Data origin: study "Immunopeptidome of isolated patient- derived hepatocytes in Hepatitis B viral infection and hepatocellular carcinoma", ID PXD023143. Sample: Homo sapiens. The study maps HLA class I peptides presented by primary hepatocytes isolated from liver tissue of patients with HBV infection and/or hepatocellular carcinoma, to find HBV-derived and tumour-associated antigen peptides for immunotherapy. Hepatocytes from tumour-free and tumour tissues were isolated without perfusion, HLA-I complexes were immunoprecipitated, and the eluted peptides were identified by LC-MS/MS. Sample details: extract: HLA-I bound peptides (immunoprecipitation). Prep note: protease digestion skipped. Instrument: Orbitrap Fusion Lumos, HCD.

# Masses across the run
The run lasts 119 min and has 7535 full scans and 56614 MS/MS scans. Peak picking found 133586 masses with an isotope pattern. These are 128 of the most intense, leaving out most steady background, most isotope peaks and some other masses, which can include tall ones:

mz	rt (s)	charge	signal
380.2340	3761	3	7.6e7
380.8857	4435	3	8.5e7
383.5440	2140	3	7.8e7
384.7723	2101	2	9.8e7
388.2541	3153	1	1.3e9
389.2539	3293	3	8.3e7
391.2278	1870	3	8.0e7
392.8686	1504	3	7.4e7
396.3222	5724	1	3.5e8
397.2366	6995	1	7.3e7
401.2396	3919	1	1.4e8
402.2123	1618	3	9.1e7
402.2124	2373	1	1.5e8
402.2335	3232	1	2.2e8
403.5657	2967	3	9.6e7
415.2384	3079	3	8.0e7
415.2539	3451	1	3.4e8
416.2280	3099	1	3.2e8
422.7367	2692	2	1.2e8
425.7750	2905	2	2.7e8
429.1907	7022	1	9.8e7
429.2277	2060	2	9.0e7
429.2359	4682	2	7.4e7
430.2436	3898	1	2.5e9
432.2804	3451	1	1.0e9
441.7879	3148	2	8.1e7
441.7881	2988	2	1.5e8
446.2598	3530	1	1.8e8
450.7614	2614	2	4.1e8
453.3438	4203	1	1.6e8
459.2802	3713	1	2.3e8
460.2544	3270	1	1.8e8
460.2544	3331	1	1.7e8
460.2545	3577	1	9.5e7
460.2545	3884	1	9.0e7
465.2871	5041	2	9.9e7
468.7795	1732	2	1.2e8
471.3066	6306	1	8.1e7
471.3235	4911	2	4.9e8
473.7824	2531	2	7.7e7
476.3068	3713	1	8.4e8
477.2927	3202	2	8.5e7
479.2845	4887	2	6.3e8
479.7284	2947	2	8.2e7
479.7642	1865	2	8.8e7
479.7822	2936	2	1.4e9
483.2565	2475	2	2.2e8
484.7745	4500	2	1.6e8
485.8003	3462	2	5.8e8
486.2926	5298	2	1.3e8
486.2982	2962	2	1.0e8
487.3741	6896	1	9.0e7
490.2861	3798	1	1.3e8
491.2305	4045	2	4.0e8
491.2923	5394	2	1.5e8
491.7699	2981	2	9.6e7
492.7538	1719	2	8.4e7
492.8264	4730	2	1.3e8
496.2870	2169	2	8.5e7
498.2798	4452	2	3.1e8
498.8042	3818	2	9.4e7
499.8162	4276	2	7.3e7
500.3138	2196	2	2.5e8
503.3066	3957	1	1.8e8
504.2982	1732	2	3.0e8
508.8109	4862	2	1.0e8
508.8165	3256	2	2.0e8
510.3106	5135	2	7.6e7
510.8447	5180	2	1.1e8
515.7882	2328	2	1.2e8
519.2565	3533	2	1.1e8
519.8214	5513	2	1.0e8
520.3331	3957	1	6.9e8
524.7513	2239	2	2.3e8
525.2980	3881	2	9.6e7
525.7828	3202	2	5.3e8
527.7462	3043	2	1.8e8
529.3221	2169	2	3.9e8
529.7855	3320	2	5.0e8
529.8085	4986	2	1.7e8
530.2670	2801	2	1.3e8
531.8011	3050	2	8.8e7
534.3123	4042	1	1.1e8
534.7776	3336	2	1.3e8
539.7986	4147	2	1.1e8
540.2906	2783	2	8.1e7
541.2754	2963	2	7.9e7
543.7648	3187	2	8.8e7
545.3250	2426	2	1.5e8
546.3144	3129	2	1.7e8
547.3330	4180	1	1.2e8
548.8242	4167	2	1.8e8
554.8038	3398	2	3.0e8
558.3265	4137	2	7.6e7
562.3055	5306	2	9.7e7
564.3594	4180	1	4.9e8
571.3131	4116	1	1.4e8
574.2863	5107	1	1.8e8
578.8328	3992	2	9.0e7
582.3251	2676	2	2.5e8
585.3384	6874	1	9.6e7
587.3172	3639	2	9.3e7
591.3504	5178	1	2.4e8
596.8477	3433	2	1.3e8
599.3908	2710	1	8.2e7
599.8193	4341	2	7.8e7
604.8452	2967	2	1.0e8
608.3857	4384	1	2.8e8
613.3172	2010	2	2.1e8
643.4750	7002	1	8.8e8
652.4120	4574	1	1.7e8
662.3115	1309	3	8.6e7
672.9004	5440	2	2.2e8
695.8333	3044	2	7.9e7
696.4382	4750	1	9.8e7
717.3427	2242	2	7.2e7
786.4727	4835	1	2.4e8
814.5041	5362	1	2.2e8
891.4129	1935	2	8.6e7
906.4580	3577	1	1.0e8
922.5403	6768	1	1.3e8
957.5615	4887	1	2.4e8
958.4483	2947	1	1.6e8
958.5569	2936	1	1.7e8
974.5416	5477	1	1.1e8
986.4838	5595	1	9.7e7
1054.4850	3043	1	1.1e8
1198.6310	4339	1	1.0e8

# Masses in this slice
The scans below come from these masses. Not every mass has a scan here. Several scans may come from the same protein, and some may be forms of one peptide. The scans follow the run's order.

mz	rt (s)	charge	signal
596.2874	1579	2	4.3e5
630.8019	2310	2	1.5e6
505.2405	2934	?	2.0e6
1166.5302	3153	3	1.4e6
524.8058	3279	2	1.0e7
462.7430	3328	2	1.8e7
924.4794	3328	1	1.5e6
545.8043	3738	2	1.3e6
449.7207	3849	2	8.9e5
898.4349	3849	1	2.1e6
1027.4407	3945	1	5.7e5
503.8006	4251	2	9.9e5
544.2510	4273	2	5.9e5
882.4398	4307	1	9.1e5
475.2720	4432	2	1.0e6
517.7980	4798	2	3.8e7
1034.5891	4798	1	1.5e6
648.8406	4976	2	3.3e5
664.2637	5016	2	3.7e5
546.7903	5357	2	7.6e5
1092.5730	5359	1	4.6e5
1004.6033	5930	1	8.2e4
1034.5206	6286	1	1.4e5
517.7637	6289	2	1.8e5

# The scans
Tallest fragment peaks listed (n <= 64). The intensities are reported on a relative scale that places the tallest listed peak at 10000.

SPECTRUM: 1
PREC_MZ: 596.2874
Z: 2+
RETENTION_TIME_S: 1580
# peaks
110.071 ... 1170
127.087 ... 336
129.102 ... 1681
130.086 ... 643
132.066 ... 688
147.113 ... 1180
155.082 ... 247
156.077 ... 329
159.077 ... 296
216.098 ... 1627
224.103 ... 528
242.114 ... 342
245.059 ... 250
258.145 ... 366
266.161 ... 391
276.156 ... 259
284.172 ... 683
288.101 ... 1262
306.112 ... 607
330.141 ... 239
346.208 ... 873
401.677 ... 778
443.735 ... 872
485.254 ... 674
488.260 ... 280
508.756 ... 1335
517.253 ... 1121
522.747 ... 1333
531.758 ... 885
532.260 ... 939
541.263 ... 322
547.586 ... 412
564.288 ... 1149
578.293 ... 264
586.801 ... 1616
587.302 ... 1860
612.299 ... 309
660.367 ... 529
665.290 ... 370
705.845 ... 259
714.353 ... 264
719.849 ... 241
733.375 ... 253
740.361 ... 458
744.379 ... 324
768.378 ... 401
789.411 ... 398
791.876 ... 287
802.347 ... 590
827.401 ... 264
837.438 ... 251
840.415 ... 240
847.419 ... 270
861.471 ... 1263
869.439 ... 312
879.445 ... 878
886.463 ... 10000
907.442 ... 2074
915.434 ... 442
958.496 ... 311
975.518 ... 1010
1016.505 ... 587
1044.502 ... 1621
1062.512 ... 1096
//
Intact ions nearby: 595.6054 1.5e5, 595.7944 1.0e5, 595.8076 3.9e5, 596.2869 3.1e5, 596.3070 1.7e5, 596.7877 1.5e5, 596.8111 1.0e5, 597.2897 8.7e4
Best match: ASM(ox)PENTVAQK
P(correct): 0.99
Other candidates: -
Protein: Myosin-10 (MYH10, P35580)
Assignments: 886.463 -> y8, 129.102 -> y1-H2O, 288.101 -> b3-H2O, 147.113 -> y1, 564.288 -> prec-CH4SO²⁺, 517.253 -> y9²⁺, 346.208 -> y3, 443.735 -> y8²⁺, 485.254 -> y9-CH4SO²⁺, 130.086 -> y1-NH3, 306.112 -> b3, 660.367 -> y6, 789.411 -> y7, 258.145 -> y2-NH3, 242.114 -> b3-CH4SO, 541.263 -> internal-PENTV, 869.439 -> y8-NH3, 612.299 -> internal-PENTVA, 159.077 -> b2

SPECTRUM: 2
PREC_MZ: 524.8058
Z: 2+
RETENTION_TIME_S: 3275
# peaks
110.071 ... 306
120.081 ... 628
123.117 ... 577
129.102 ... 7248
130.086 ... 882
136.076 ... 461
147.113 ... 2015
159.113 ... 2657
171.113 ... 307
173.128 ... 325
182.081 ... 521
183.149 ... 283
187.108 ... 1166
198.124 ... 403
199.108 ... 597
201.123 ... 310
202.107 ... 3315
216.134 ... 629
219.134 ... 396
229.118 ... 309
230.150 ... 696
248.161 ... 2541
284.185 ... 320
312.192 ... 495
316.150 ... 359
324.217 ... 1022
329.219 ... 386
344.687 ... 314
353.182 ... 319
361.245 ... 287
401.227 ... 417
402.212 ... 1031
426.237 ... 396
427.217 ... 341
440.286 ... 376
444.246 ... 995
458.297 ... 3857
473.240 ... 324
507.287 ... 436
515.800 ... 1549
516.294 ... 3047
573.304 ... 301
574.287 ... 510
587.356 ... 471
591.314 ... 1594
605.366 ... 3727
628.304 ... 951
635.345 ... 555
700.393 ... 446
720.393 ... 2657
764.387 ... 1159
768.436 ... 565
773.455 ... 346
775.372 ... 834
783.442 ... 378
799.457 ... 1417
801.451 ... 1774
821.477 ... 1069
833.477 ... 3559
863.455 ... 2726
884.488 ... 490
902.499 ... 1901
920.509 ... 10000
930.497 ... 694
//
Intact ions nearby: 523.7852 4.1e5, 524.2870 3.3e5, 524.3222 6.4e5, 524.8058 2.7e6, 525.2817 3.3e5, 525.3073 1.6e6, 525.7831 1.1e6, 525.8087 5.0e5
Best match: KSIDFPLTK
P(correct): 0.99
Other candidates: -
Protein: CAAX prenyl protease 1 homolog (ZMPSTE24, O75844)
Assignments: 920.509 -> y8, 129.102 -> y1-H2O, 458.297 -> y4, 605.366 -> y5, 833.477 -> y7, 516.294 -> prec-NH3²⁺, 720.393 -> y6, 248.161 -> y2, 147.113 -> y1, 902.499 -> b8, 801.451 -> b7, 591.314 -> b5, 515.800 -> prec-H2O²⁺, 444.246 -> b4, 130.086 -> y1-NH3, 230.150 -> y2-H2O, 216.134 -> b2, 120.081 -> F immonium, 199.108 -> b2-NH3, 574.287 -> b5-NH3, 312.192 -> b3-NH3, 884.488 -> b8-H2O, 587.356 -> y5-H2O, 401.227 -> b7²⁺, 198.124 -> b2-H2O, 426.237 -> b4-H2O, 329.219 -> b3, 783.442 -> b7-H2O, 440.286 -> y4-H2O, 316.150 -> internal-SID, 773.455 -> a7, 427.217 -> b4-NH3, 173.128 -> internal-SI-CO, 473.240 -> internal-IDFP, 344.687 -> b6²⁺, 201.123 -> internal-SI, 229.118 -> internal-ID, 573.304 -> b5-H2O, 361.245 -> y3

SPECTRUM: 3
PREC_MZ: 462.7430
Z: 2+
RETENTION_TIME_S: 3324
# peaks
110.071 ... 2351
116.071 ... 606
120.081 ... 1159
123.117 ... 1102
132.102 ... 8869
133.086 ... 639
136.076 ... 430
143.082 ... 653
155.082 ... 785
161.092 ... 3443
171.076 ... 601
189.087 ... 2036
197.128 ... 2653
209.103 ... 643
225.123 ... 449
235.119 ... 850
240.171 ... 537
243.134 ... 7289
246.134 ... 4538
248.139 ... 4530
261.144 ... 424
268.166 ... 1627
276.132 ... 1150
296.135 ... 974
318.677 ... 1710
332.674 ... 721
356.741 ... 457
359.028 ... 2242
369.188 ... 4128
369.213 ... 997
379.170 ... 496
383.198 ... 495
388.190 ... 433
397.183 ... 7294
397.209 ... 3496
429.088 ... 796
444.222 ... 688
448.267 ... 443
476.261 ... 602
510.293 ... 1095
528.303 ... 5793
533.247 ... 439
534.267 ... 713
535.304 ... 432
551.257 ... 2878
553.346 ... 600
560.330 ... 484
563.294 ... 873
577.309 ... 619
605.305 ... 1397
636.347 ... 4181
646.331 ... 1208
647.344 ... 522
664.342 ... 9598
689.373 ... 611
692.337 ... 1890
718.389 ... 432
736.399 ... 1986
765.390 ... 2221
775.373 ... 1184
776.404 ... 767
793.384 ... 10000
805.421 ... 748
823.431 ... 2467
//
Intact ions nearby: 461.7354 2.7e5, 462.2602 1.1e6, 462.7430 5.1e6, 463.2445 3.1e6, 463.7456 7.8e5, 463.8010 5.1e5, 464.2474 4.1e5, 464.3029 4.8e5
Best match: TSAHPGLEL
P(correct): 0.99
Other candidates: -
Protein: Solute carrier organic anion transporter family member 2B1 (SLCO2B1, O94956)
Assignments: 793.384 -> b8, 664.342 -> b7, 132.102 -> y1, 397.183 -> b4, 243.134 -> y2-H2O, 528.303 -> y5, 636.347 -> a7, 369.188 -> a4, 397.209 -> internal-PGLE, 161.092 -> a2, 551.257 -> b6, 823.431 -> y8, 110.071 -> H immonium, 765.390 -> a8, 189.087 -> b2, 736.399 -> y7, 268.166 -> internal-PGL, 646.331 -> b7-H2O, 775.373 -> b8-H2O, 276.132 -> b6²⁺, 510.293 -> y5-H2O, 296.135 -> internal-SAH, 235.119 -> internal-HP, 155.082 -> internal-PG, 805.421 -> y8-H2O, 332.674 -> b7²⁺, 209.103 -> internal-AH, 171.076 -> b2-H2O, 379.170 -> b4-H2O, 533.247 -> b6-H2O, 388.190 -> b8-H2O²⁺, 718.389 -> y7-H2O, 261.144 -> y2

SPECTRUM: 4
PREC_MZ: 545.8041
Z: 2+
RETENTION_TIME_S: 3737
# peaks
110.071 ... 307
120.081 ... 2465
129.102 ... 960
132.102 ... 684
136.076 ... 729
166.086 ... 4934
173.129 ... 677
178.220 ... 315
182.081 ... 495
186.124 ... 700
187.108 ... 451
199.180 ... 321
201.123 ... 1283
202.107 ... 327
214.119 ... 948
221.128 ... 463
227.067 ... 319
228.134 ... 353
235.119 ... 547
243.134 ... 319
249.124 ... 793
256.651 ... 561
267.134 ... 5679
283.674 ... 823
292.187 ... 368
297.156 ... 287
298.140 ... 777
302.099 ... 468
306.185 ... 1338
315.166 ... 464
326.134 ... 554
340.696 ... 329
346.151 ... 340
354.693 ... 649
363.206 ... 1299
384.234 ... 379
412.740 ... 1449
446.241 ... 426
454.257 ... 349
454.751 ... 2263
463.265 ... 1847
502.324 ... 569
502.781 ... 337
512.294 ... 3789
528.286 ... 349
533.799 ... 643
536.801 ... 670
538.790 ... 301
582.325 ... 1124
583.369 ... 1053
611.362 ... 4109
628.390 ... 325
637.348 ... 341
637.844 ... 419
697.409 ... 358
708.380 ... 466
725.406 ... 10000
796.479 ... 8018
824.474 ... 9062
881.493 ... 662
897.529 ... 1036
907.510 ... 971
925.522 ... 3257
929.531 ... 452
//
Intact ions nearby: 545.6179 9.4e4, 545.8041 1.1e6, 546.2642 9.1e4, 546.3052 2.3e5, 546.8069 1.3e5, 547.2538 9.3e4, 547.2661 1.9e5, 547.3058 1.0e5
Best match: RLNQVNVTF
P(correct): 0.99
Other candidates: -
Protein: ATP-sensitive inward rectifier potassium channel 10 (KCNJ10, P78508)
Assignments: 725.406 -> b6, 824.474 -> b7, 796.479 -> a7, 267.134 -> y2, 166.086 -> y1, 611.362 -> b5, 512.294 -> b4, 925.522 -> b8, 120.081 -> F immonium, 454.751 -> b8-NH3²⁺, 463.265 -> b8²⁺, 412.740 -> b7²⁺, 306.185 -> b5²⁺, 363.206 -> b6²⁺, 201.123 -> internal-VT, 583.369 -> a5, 897.529 -> a8, 907.510 -> b8-H2O, 214.119 -> internal-VN, 249.124 -> y2-H2O, 186.124 -> internal-VN-CO, 173.129 -> internal-VT-CO, 536.801 -> prec-H2O²⁺, 354.693 -> b6-NH3²⁺, 256.651 -> b4²⁺, 708.380 -> b6-NH3, 315.166 -> internal-NVT, 384.234 -> b3, 697.409 -> a6, 228.134 -> internal-LN, 454.257 -> b8-H2O²⁺, 297.156 -> internal-NVT-H2O

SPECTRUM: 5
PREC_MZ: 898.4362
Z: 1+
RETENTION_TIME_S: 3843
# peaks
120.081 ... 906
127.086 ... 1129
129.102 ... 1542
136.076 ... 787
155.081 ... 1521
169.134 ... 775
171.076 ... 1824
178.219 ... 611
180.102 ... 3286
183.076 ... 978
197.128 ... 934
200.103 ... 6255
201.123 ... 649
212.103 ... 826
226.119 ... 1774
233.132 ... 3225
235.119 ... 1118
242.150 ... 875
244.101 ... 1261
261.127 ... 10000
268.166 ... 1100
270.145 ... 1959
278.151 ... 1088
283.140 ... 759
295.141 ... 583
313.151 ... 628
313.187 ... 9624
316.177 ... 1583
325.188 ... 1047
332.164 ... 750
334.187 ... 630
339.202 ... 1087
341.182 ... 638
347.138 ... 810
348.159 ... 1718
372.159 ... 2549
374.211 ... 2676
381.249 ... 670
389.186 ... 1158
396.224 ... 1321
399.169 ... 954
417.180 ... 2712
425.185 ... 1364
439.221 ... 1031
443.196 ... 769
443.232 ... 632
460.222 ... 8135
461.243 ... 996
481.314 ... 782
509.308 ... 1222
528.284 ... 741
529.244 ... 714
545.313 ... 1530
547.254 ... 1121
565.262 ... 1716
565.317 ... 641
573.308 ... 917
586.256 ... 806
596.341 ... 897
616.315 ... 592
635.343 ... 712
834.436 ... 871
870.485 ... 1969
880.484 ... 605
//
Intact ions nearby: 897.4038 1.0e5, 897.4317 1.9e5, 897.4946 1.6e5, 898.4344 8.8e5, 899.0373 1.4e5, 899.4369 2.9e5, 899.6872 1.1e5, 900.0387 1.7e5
Best match: AQLM(ox)ISGY
P(correct): 0.99
Other candidates: -
Protein: Solute carrier organic anion transporter family member 2B1 (SLCO2B1, O94956)
Assignments: 313.187 -> b3, 460.222 -> b4, 200.103 -> b2, 374.211 -> internal-LM(ox)I, 348.159 -> internal-M(ox)IS, 545.313 -> a5, 396.224 -> b4-CH4SO, 509.308 -> b5-CH4SO, 389.186 -> internal-QLM(ox), 439.221 -> y4, 461.243 -> internal-LM(ox)IS, 573.308 -> b5, 596.341 -> b6-CH4SO, 834.436 -> prec-CH4SO, 586.256 -> y5, 136.076 -> Y immonium, 443.196 -> b4-NH3, 635.343 -> y6-CH4SO

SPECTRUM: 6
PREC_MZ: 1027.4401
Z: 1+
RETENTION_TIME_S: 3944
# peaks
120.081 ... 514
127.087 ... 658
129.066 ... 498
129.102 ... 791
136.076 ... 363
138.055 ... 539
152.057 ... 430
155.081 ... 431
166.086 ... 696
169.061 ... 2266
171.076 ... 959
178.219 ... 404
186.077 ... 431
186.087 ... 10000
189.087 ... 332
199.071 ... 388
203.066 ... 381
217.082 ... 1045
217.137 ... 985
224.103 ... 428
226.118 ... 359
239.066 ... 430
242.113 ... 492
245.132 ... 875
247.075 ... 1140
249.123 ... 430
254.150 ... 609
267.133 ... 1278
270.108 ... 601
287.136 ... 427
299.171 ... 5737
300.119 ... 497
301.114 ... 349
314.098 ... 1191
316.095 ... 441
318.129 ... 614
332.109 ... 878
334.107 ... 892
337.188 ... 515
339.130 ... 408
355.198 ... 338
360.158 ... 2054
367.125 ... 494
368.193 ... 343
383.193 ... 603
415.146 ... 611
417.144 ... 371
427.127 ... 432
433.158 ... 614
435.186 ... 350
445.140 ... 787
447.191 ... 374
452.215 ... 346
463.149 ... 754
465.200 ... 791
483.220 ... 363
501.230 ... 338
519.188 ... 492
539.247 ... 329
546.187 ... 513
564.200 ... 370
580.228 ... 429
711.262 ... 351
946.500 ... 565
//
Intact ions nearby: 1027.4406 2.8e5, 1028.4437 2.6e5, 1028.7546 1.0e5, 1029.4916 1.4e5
Best match: GQIMDSETF
P(correct): 0.99
Other candidates: -
Protein: CAAX prenyl protease 1 homolog (ZMPSTE24, O75844)
Assignments: 186.087 -> b2, 299.171 -> b3, 360.158 -> internal-IMD, 267.133 -> y2, 314.098 -> internal-DSE-H2O, 334.107 -> internal-MDS, 332.109 -> internal-DSE, 465.200 -> y4-H2O, 463.149 -> internal-MDSE, 166.086 -> y1, 318.129 -> internal-SET, 433.158 -> internal-DSET, 120.081 -> F immonium, 300.119 -> internal-SET-H2O, 316.095 -> internal-MDS-H2O, 249.123 -> y2-H2O, 580.228 -> y5-H2O, 447.191 -> internal-IMDS, 711.262 -> y6-H2O

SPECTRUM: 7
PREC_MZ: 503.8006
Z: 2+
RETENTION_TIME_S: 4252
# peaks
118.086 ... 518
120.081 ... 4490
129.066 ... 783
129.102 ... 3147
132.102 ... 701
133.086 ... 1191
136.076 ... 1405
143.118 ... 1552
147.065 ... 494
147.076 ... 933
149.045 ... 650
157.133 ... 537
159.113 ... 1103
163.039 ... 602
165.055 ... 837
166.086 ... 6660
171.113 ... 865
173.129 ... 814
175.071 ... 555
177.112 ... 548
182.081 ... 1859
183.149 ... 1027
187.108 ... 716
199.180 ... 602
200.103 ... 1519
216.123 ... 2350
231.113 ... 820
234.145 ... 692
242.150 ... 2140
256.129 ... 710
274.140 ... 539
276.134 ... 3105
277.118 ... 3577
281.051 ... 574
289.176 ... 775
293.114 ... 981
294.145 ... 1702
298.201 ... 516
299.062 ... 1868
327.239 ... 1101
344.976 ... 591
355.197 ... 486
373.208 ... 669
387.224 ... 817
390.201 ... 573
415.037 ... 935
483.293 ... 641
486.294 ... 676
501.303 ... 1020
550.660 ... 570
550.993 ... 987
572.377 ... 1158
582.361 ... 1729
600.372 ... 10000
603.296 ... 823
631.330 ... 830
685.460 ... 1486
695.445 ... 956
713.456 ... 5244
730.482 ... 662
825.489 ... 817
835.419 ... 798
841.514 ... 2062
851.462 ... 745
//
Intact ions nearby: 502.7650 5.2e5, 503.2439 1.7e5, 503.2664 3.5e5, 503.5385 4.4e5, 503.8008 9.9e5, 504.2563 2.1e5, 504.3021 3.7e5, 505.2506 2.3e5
Best match: KVVSSVLQF
P(correct): 0.99
Other candidates: -
Protein: Myosin-10 (MYH10, P35580)
Assignments: 600.372 -> b6, 166.086 -> y1, 713.456 -> b7, 120.081 -> F immonium, 277.118 -> y2-NH3, 276.134 -> y2-H2O, 242.150 -> b5-H2O²⁺, 841.514 -> b8, 582.361 -> b6-H2O, 294.145 -> y2, 685.460 -> a7, 572.377 -> a6, 159.113 -> internal-VS-CO, 327.239 -> b3, 501.303 -> b5, 695.445 -> b7-H2O, 147.076 -> internal-SS-CO, 387.224 -> internal-SSVL, 187.108 -> internal-VS, 256.129 -> internal-VSS-H2O, 373.208 -> internal-VVSS, 483.293 -> b5-H2O, 390.201 -> y3-NH3, 175.071 -> internal-SS, 274.140 -> internal-VSS

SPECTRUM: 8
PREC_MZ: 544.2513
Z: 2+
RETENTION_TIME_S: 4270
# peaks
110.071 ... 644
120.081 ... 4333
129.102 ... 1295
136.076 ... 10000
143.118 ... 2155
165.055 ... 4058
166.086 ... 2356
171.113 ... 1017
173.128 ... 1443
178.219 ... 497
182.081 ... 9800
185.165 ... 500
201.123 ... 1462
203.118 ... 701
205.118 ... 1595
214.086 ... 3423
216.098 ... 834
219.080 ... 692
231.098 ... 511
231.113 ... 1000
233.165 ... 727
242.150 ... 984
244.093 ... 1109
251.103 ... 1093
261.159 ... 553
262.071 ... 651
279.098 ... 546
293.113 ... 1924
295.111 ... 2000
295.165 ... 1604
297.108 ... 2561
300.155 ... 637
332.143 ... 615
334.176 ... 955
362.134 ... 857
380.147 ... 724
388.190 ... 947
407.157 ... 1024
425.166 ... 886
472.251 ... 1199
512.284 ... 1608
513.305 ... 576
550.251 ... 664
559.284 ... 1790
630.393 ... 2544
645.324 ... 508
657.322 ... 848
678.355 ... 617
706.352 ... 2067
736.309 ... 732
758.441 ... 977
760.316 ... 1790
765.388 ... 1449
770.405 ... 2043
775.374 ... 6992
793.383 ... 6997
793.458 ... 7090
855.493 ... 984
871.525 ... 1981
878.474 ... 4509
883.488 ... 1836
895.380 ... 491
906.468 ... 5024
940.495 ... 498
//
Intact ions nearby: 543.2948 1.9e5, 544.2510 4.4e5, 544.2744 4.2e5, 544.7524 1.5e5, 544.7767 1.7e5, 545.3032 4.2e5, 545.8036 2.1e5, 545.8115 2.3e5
Best match: GLYESIQDY
P(correct): 0.99
Other candidates: -
Protein: Leucine repeat adapter protein 25 (FAM89B, Q8N5H3)
Assignments: 136.076 -> Y immonium, 182.081 -> y1, 297.108 -> y2, 143.118 -> a2, 407.157 -> y3-H2O, 171.113 -> b2, 334.176 -> b3, 425.166 -> y3, 362.134 -> internal-YES-H2O, 736.309 -> y6-H2O, 380.147 -> internal-YES, 550.251 -> b5, 279.098 -> y2-H2O, 645.324 -> b6-H2O

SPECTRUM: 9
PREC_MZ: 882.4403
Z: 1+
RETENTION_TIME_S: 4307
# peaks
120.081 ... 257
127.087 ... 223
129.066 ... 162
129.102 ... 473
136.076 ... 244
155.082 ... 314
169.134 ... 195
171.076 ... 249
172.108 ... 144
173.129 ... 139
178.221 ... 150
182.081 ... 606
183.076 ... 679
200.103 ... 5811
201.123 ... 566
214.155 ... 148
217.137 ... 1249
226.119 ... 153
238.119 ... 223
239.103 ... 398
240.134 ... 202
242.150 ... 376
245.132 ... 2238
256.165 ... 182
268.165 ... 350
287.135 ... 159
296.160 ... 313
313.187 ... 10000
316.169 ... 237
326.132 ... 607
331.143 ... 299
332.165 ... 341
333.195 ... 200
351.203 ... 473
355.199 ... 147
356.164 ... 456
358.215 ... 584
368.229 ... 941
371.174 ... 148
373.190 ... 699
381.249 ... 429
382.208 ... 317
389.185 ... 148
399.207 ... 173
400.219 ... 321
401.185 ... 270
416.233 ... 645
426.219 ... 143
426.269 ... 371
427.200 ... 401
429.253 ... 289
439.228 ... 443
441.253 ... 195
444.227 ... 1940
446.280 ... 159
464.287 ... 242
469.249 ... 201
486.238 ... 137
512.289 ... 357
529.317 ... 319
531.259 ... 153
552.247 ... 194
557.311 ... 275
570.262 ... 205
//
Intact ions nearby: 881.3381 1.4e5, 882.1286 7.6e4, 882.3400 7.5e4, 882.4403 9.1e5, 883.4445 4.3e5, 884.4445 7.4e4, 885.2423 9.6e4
Against scan 5, this peptide measures about 16.00 Da lighter. Recurring here: that scan's b2 and b3. Shifted by that mass: that scan's b4 to 444.227, b5 to 557.311, y5 to 570.262.
Best match: AQLMISGY
P(correct): 0.99
Other candidates: -
Protein: Solute carrier organic anion transporter family member 2B1 (SLCO2B1, O94956)
Assignments: 313.187 -> b3, 200.103 -> b2, 245.132 -> internal-LM, 444.227 -> b4, 217.137 -> internal-LM-CO, 373.190 -> internal-QLM, 416.233 -> a4, 326.132 -> y3, 182.081 -> y1, 358.215 -> internal-LMI, 201.123 -> internal-IS, 427.200 -> b4-NH3, 239.103 -> y2, 242.150 -> internal-QL, 332.165 -> internal-MIS, 529.317 -> a5, 557.311 -> b5, 136.076 -> Y immonium, 570.262 -> y5, 552.247 -> y5-H2O, 389.185 -> internal-MISG, 214.155 -> internal-QL-CO, 172.108 -> a2, 426.219 -> b4-H2O, 173.129 -> internal-IS-CO

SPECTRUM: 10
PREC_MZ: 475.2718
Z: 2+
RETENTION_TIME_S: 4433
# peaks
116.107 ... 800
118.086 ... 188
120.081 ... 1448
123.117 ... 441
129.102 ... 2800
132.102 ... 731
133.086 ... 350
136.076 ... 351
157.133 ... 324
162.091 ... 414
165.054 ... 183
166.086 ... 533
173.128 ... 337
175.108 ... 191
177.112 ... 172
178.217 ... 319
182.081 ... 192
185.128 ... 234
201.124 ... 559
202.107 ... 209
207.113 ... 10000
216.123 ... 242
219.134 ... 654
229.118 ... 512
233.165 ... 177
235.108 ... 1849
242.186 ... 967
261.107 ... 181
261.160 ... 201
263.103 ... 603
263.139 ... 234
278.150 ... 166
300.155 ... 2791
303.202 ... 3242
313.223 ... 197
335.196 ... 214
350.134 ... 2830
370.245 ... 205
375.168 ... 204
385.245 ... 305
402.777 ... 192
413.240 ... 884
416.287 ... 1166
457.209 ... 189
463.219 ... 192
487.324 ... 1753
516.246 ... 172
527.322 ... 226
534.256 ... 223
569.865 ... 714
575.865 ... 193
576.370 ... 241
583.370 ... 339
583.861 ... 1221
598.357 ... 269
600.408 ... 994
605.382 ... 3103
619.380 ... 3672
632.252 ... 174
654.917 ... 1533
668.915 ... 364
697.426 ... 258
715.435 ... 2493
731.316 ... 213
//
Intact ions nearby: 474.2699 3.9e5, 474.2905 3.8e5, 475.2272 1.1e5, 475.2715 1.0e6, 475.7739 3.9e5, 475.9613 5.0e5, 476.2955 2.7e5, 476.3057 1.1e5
Best match: SFDLAIKGV
P(correct): 0.99
Other candidates: -
Protein: Multiple inositol polyphosphate phosphatase 1 (MINPP1, Q9UNW1)
Assignments: 207.113 -> a2, 303.202 -> y3, 350.134 -> b3, 300.155 -> internal-DLA, 715.435 -> y7, 235.108 -> b2, 487.324 -> y5, 120.081 -> F immonium, 416.287 -> y4, 600.408 -> y6, 242.186 -> internal-IK, 413.240 -> internal-DLAI, 263.103 -> internal-FD, 201.124 -> internal-DL-CO, 229.118 -> internal-DL, 157.133 -> internal-LA-CO, 697.426 -> y7-H2O, 185.128 -> internal-LA, 534.256 -> b5, 370.245 -> internal-AIKG, 313.223 -> internal-AIK, 463.219 -> b4, 175.108 -> y2, 118.086 -> y1, 516.246 -> b5-H2O

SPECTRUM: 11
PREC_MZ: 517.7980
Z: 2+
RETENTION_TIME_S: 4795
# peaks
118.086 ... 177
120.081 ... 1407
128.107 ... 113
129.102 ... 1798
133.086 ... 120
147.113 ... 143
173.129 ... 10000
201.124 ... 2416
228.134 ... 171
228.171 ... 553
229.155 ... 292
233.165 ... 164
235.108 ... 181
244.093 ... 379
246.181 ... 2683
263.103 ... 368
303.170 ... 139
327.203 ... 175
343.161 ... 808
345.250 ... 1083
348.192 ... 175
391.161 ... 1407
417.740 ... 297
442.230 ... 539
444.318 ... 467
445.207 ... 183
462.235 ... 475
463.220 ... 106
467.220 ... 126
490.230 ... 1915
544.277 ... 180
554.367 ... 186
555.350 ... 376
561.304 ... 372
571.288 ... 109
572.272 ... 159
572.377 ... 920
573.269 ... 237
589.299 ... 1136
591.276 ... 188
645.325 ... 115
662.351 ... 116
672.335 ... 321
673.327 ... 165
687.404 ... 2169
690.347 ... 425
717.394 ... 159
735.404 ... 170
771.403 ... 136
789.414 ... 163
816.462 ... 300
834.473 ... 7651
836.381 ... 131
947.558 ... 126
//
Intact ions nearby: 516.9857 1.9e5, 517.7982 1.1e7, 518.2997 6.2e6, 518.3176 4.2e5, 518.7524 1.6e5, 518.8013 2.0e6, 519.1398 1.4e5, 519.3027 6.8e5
Best match: SLFDQVVKV
P(correct): 0.99
Other candidates: -
Protein: ATP-sensitive inward rectifier potassium channel 10 (KCNJ10, P78508)
Assignments: 173.129 -> a2, 834.473 -> y7, 246.181 -> y2, 201.124 -> b2, 687.404 -> y6, 490.230 -> internal-FDQV, 120.081 -> F immonium, 391.161 -> internal-FDQ, 345.250 -> y3, 572.377 -> y5, 343.161 -> internal-DQV, 228.171 -> y2-H2O, 442.230 -> internal-DQVV, 444.318 -> y4, 690.347 -> b6, 244.093 -> internal-DQ, 555.350 -> y5-NH3, 263.103 -> internal-FD, 672.335 -> b6-H2O, 816.462 -> y7-H2O, 417.740 -> y7²⁺, 229.155 -> y2-NH3, 573.269 -> b5-H2O, 591.276 -> b5, 445.207 -> b4-H2O, 235.108 -> internal-FD-CO, 118.086 -> y1, 327.203 -> internal-QVV, 348.192 -> b3, 228.134 -> internal-QV, 789.414 -> b7, 771.403 -> b7-H2O, 947.558 -> y8, 662.351 -> a6, 463.220 -> b4

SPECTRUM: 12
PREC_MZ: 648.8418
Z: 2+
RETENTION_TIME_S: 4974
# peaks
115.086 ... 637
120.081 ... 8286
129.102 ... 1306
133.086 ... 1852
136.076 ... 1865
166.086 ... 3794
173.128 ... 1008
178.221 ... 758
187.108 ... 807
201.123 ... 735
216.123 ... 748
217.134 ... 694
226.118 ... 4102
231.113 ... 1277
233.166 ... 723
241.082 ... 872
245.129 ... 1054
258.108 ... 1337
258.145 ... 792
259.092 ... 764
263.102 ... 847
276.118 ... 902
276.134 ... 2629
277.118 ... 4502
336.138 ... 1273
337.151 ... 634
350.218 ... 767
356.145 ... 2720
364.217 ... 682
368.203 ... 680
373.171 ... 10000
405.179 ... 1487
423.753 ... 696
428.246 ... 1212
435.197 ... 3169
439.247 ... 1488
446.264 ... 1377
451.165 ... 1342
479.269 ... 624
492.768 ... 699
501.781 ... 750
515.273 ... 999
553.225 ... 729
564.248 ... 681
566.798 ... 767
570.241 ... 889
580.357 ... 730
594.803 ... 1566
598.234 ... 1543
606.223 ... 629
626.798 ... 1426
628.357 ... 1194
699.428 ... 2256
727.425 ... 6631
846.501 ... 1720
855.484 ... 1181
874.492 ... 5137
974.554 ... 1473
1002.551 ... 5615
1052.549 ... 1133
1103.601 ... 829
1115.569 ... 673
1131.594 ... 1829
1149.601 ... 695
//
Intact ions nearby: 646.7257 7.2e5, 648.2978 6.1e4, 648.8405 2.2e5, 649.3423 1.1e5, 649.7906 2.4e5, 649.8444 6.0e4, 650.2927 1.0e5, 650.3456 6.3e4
Best match: FPNRIVFQEF
P(correct): 0.99
Other candidates: -
Protein: Myosin-10 (MYH10, P35580) (or a close relative)
Assignments: 120.081 -> F immonium, 727.425 -> b6, 1002.551 -> b8, 874.492 -> b7, 277.118 -> y2-H2O, 166.086 -> y1, 276.134 -> internal-FQ, 699.428 -> a6, 1131.594 -> b9, 846.501 -> a7, 405.179 -> y3-H2O, 974.554 -> a8, 258.108 -> internal-QE, 628.357 -> b5, 1052.549 -> y8, 245.129 -> b2, 515.273 -> b4, 1103.601 -> a9, 566.798 -> y9-NH3²⁺, 501.781 -> b8²⁺, 580.357 -> internal-PNRIV, 553.225 -> y4-NH3, 1149.601 -> y9, 217.134 -> a2, 364.217 -> b6²⁺, 368.203 -> internal-PNR

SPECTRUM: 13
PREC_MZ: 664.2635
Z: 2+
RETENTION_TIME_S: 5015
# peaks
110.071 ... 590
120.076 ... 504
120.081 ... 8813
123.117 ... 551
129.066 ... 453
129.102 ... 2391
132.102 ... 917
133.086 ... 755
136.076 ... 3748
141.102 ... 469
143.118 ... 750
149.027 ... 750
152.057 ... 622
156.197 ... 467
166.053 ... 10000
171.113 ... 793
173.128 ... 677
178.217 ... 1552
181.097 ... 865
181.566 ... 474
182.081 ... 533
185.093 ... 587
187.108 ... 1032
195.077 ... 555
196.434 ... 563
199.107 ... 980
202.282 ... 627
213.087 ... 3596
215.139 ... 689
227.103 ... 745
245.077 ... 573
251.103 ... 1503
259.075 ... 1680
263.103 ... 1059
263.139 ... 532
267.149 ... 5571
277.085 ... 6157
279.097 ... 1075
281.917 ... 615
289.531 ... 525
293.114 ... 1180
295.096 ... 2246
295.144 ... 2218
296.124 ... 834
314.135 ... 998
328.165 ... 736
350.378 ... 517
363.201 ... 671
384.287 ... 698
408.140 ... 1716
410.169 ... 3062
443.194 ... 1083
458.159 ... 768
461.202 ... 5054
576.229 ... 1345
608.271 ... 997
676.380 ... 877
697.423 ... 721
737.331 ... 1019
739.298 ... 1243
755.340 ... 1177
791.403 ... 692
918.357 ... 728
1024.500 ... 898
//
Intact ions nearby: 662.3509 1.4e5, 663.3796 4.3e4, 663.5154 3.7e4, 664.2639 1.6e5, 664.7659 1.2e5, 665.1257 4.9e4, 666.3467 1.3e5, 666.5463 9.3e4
Best match: FFDPTFDYEM(ox)
P(correct): 0.99
Other candidates: -
Protein: Ras-related GTP-binding protein C (RRAGC, Q9HB90) (or a close relative)
Assignments: 166.053 -> y1, 120.081 -> F immonium, 277.085 -> y2-H2O, 267.149 -> a2, 461.202 -> internal-FDPT, 136.076 -> Y immonium, 213.087 -> internal-DP, 410.169 -> b3, 295.096 -> y2, 295.144 -> b2, 408.140 -> internal-DYE, 251.103 -> internal-DY-CO, 293.114 -> internal-YE, 755.340 -> b6, 279.097 -> internal-DY, 263.103 -> internal-FD, 737.331 -> b6-H2O, 314.135 -> internal-DPT, 608.271 -> b5, 199.107 -> internal-PT, 181.097 -> internal-PT-H2O, 296.124 -> internal-DPT-H2O, 171.113 -> internal-PT-CO, 458.159 -> y3, 918.357 -> y7, 185.093 -> internal-DP-CO

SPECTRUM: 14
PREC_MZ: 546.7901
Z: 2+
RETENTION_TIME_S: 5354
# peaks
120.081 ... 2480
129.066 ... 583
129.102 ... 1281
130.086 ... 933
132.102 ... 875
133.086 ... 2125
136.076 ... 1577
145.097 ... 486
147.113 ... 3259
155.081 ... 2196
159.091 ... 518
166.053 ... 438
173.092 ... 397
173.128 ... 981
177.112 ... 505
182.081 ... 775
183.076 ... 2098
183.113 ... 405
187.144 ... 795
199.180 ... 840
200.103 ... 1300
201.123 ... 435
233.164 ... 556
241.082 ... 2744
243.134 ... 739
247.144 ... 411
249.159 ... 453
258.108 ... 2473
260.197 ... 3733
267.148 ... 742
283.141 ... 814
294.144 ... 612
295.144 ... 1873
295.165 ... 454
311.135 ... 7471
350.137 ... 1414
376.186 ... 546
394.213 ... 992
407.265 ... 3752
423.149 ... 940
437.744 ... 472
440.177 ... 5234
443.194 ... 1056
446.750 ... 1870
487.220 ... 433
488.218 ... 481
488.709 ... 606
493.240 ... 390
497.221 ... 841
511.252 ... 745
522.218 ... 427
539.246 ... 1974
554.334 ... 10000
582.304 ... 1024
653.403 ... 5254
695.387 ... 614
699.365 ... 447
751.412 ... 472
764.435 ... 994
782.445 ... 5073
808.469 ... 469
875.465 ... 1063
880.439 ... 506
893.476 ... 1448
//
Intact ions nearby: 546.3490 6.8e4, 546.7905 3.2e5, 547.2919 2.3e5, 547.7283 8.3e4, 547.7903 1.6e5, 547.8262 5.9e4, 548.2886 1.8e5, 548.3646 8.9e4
Best match: (pyro)-QAQEVFFLK
P(correct): 0.99
Other candidates: -
Protein: Programmed cell death 6-interacting protein (PDCD6IP, Q8WUM4)
Assignments: 554.334 -> y4, 311.135 -> b3, 653.403 -> y5, 440.177 -> b4, 782.445 -> y6, 407.265 -> y3, 260.197 -> y2, 147.113 -> y1, 120.081 -> F immonium, 258.108 -> internal-QE, 155.081 -> a2, 183.076 -> b2, 539.246 -> b5, 295.144 -> internal-FF, 446.750 -> y7-H2O²⁺, 893.476 -> y7-NH3, 200.103 -> internal-AQ, 129.102 -> y1-H2O, 764.435 -> y6-H2O, 394.213 -> internal-VFF, 423.149 -> b4-NH3, 130.086 -> y1-NH3, 283.141 -> a3, 511.252 -> a5, 267.148 -> internal-FF-CO, 376.186 -> internal-EVF, 522.218 -> b5-NH3, 247.144 -> internal-VF

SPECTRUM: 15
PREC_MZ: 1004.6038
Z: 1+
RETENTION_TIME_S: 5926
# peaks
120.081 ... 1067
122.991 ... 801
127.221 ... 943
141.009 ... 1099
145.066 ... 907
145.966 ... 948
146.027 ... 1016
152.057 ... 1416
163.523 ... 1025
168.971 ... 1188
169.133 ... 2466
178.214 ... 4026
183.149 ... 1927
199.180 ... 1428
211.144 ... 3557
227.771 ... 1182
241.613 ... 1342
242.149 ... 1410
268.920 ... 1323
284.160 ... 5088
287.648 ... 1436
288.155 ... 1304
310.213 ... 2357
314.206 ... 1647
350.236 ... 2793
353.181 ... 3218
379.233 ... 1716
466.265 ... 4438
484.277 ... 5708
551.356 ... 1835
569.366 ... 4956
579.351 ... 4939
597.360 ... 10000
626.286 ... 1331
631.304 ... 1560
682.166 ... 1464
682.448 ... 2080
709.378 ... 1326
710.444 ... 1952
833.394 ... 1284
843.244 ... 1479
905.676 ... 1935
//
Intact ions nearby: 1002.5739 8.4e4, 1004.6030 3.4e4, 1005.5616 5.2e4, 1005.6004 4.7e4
Best match: LPVSSLLLY
P(correct): 0.90
Other candidates: -
Protein: CAAX prenyl protease 1 homolog (ZMPSTE24, O75844)
Assignments: 597.360 -> b6, 484.277 -> b5, 284.160 -> internal-PVS, 569.366 -> a6, 579.351 -> b6-H2O, 466.265 -> b5-H2O, 211.144 -> b2, 310.213 -> b3, 682.448 -> a7, 710.444 -> b7, 183.149 -> a2, 379.233 -> b4-H2O, 314.206 -> internal-SLL, 288.155 -> internal-SSL

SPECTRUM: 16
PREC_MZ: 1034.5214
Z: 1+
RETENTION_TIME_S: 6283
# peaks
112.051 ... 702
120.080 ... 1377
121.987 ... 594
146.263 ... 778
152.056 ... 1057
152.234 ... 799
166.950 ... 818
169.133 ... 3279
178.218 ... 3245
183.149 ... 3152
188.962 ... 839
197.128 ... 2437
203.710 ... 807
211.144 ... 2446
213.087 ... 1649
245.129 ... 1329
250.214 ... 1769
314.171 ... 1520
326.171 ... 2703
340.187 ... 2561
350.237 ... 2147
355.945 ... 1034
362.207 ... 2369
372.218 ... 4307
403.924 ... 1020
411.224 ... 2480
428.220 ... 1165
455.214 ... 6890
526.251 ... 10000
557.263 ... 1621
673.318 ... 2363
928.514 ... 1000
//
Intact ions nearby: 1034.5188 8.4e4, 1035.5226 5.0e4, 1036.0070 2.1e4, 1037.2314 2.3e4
Best match: DPLEAFPVF
P(correct): 0.99
Other candidates: -
Protein: N-alpha-acetyltransferase 40 (NAA40, Q86UY6)
Assignments: 526.251 -> b5, 455.214 -> b4, 326.171 -> b3, 340.187 -> internal-PLE, 411.224 -> internal-PLEA, 362.207 -> y3, 673.318 -> b6, 213.087 -> b2, 314.171 -> internal-LEA, 120.080 -> F immonium

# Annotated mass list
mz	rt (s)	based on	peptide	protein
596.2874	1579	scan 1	ASM(ox)PENTVAQK	MYH10
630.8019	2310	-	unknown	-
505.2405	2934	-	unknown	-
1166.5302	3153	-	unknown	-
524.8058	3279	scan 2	KSIDFPLTK	ZMPSTE24
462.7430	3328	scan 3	TSAHPGLEL	SLCO2B1
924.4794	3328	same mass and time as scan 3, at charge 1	TSAHPGLEL	SLCO2B1
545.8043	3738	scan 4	RLNQVNVTF	KCNJ10
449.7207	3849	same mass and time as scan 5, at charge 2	AQLM(ox)ISGY	SLCO2B1
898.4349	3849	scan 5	AQLM(ox)ISGY	SLCO2B1
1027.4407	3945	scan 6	GQIMDSETF	ZMPSTE24
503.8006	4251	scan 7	KVVSSVLQF	MYH10
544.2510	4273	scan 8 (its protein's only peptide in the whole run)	GLYESIQDY	FAM89B (rests on one peptide)
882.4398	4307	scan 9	AQLMISGY	SLCO2B1
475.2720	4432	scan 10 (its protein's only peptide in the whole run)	SFDLAIKGV	MINPP1 (rests on one peptide)
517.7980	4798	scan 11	SLFDQVVKV	KCNJ10
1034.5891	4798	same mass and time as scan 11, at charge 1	SLFDQVVKV	KCNJ10
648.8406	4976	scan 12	FPNRIVFQEF	MYH10 (or a close relative)
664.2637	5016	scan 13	FFDPTFDYEM(ox)	RRAGC (or a close relative)
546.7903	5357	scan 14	(pyro)-QAQEVFFLK	PDCD6IP
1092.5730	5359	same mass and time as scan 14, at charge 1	(pyro)-QAQEVFFLK	PDCD6IP
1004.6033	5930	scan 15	LPVSSLLLY	ZMPSTE24
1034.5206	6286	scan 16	DPLEAFPVF	NAA40
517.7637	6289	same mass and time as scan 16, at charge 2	DPLEAFPVF	NAA40

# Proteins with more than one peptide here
- Scans 1, 7 and 12: 3 peptides of Myosin-10 (MYH10, P35580). These scans cover residues 348-356, 370-380 and 715-724 of its 1976 residues. 1 of the peptides could also come from a close relative.
- Scans 2, 6 and 15: 3 peptides of CAAX prenyl protease 1 homolog (ZMPSTE24, O75844). These scans cover residues 56-64, 179-187 and 243-251 of its 475 residues.
- Scans 3, 5 and 9: 2 peptides of Solute carrier organic anion transporter family member 2B1 (SLCO2B1, O94956). These scans cover residues 61-68 and 477-485 of its 709 residues.
- Scans 4 and 11: 2 peptides of ATP-sensitive inward rectifier potassium channel 10 (KCNJ10, P78508). These scans cover residues 230-238 and 328-336 of its 379 residues.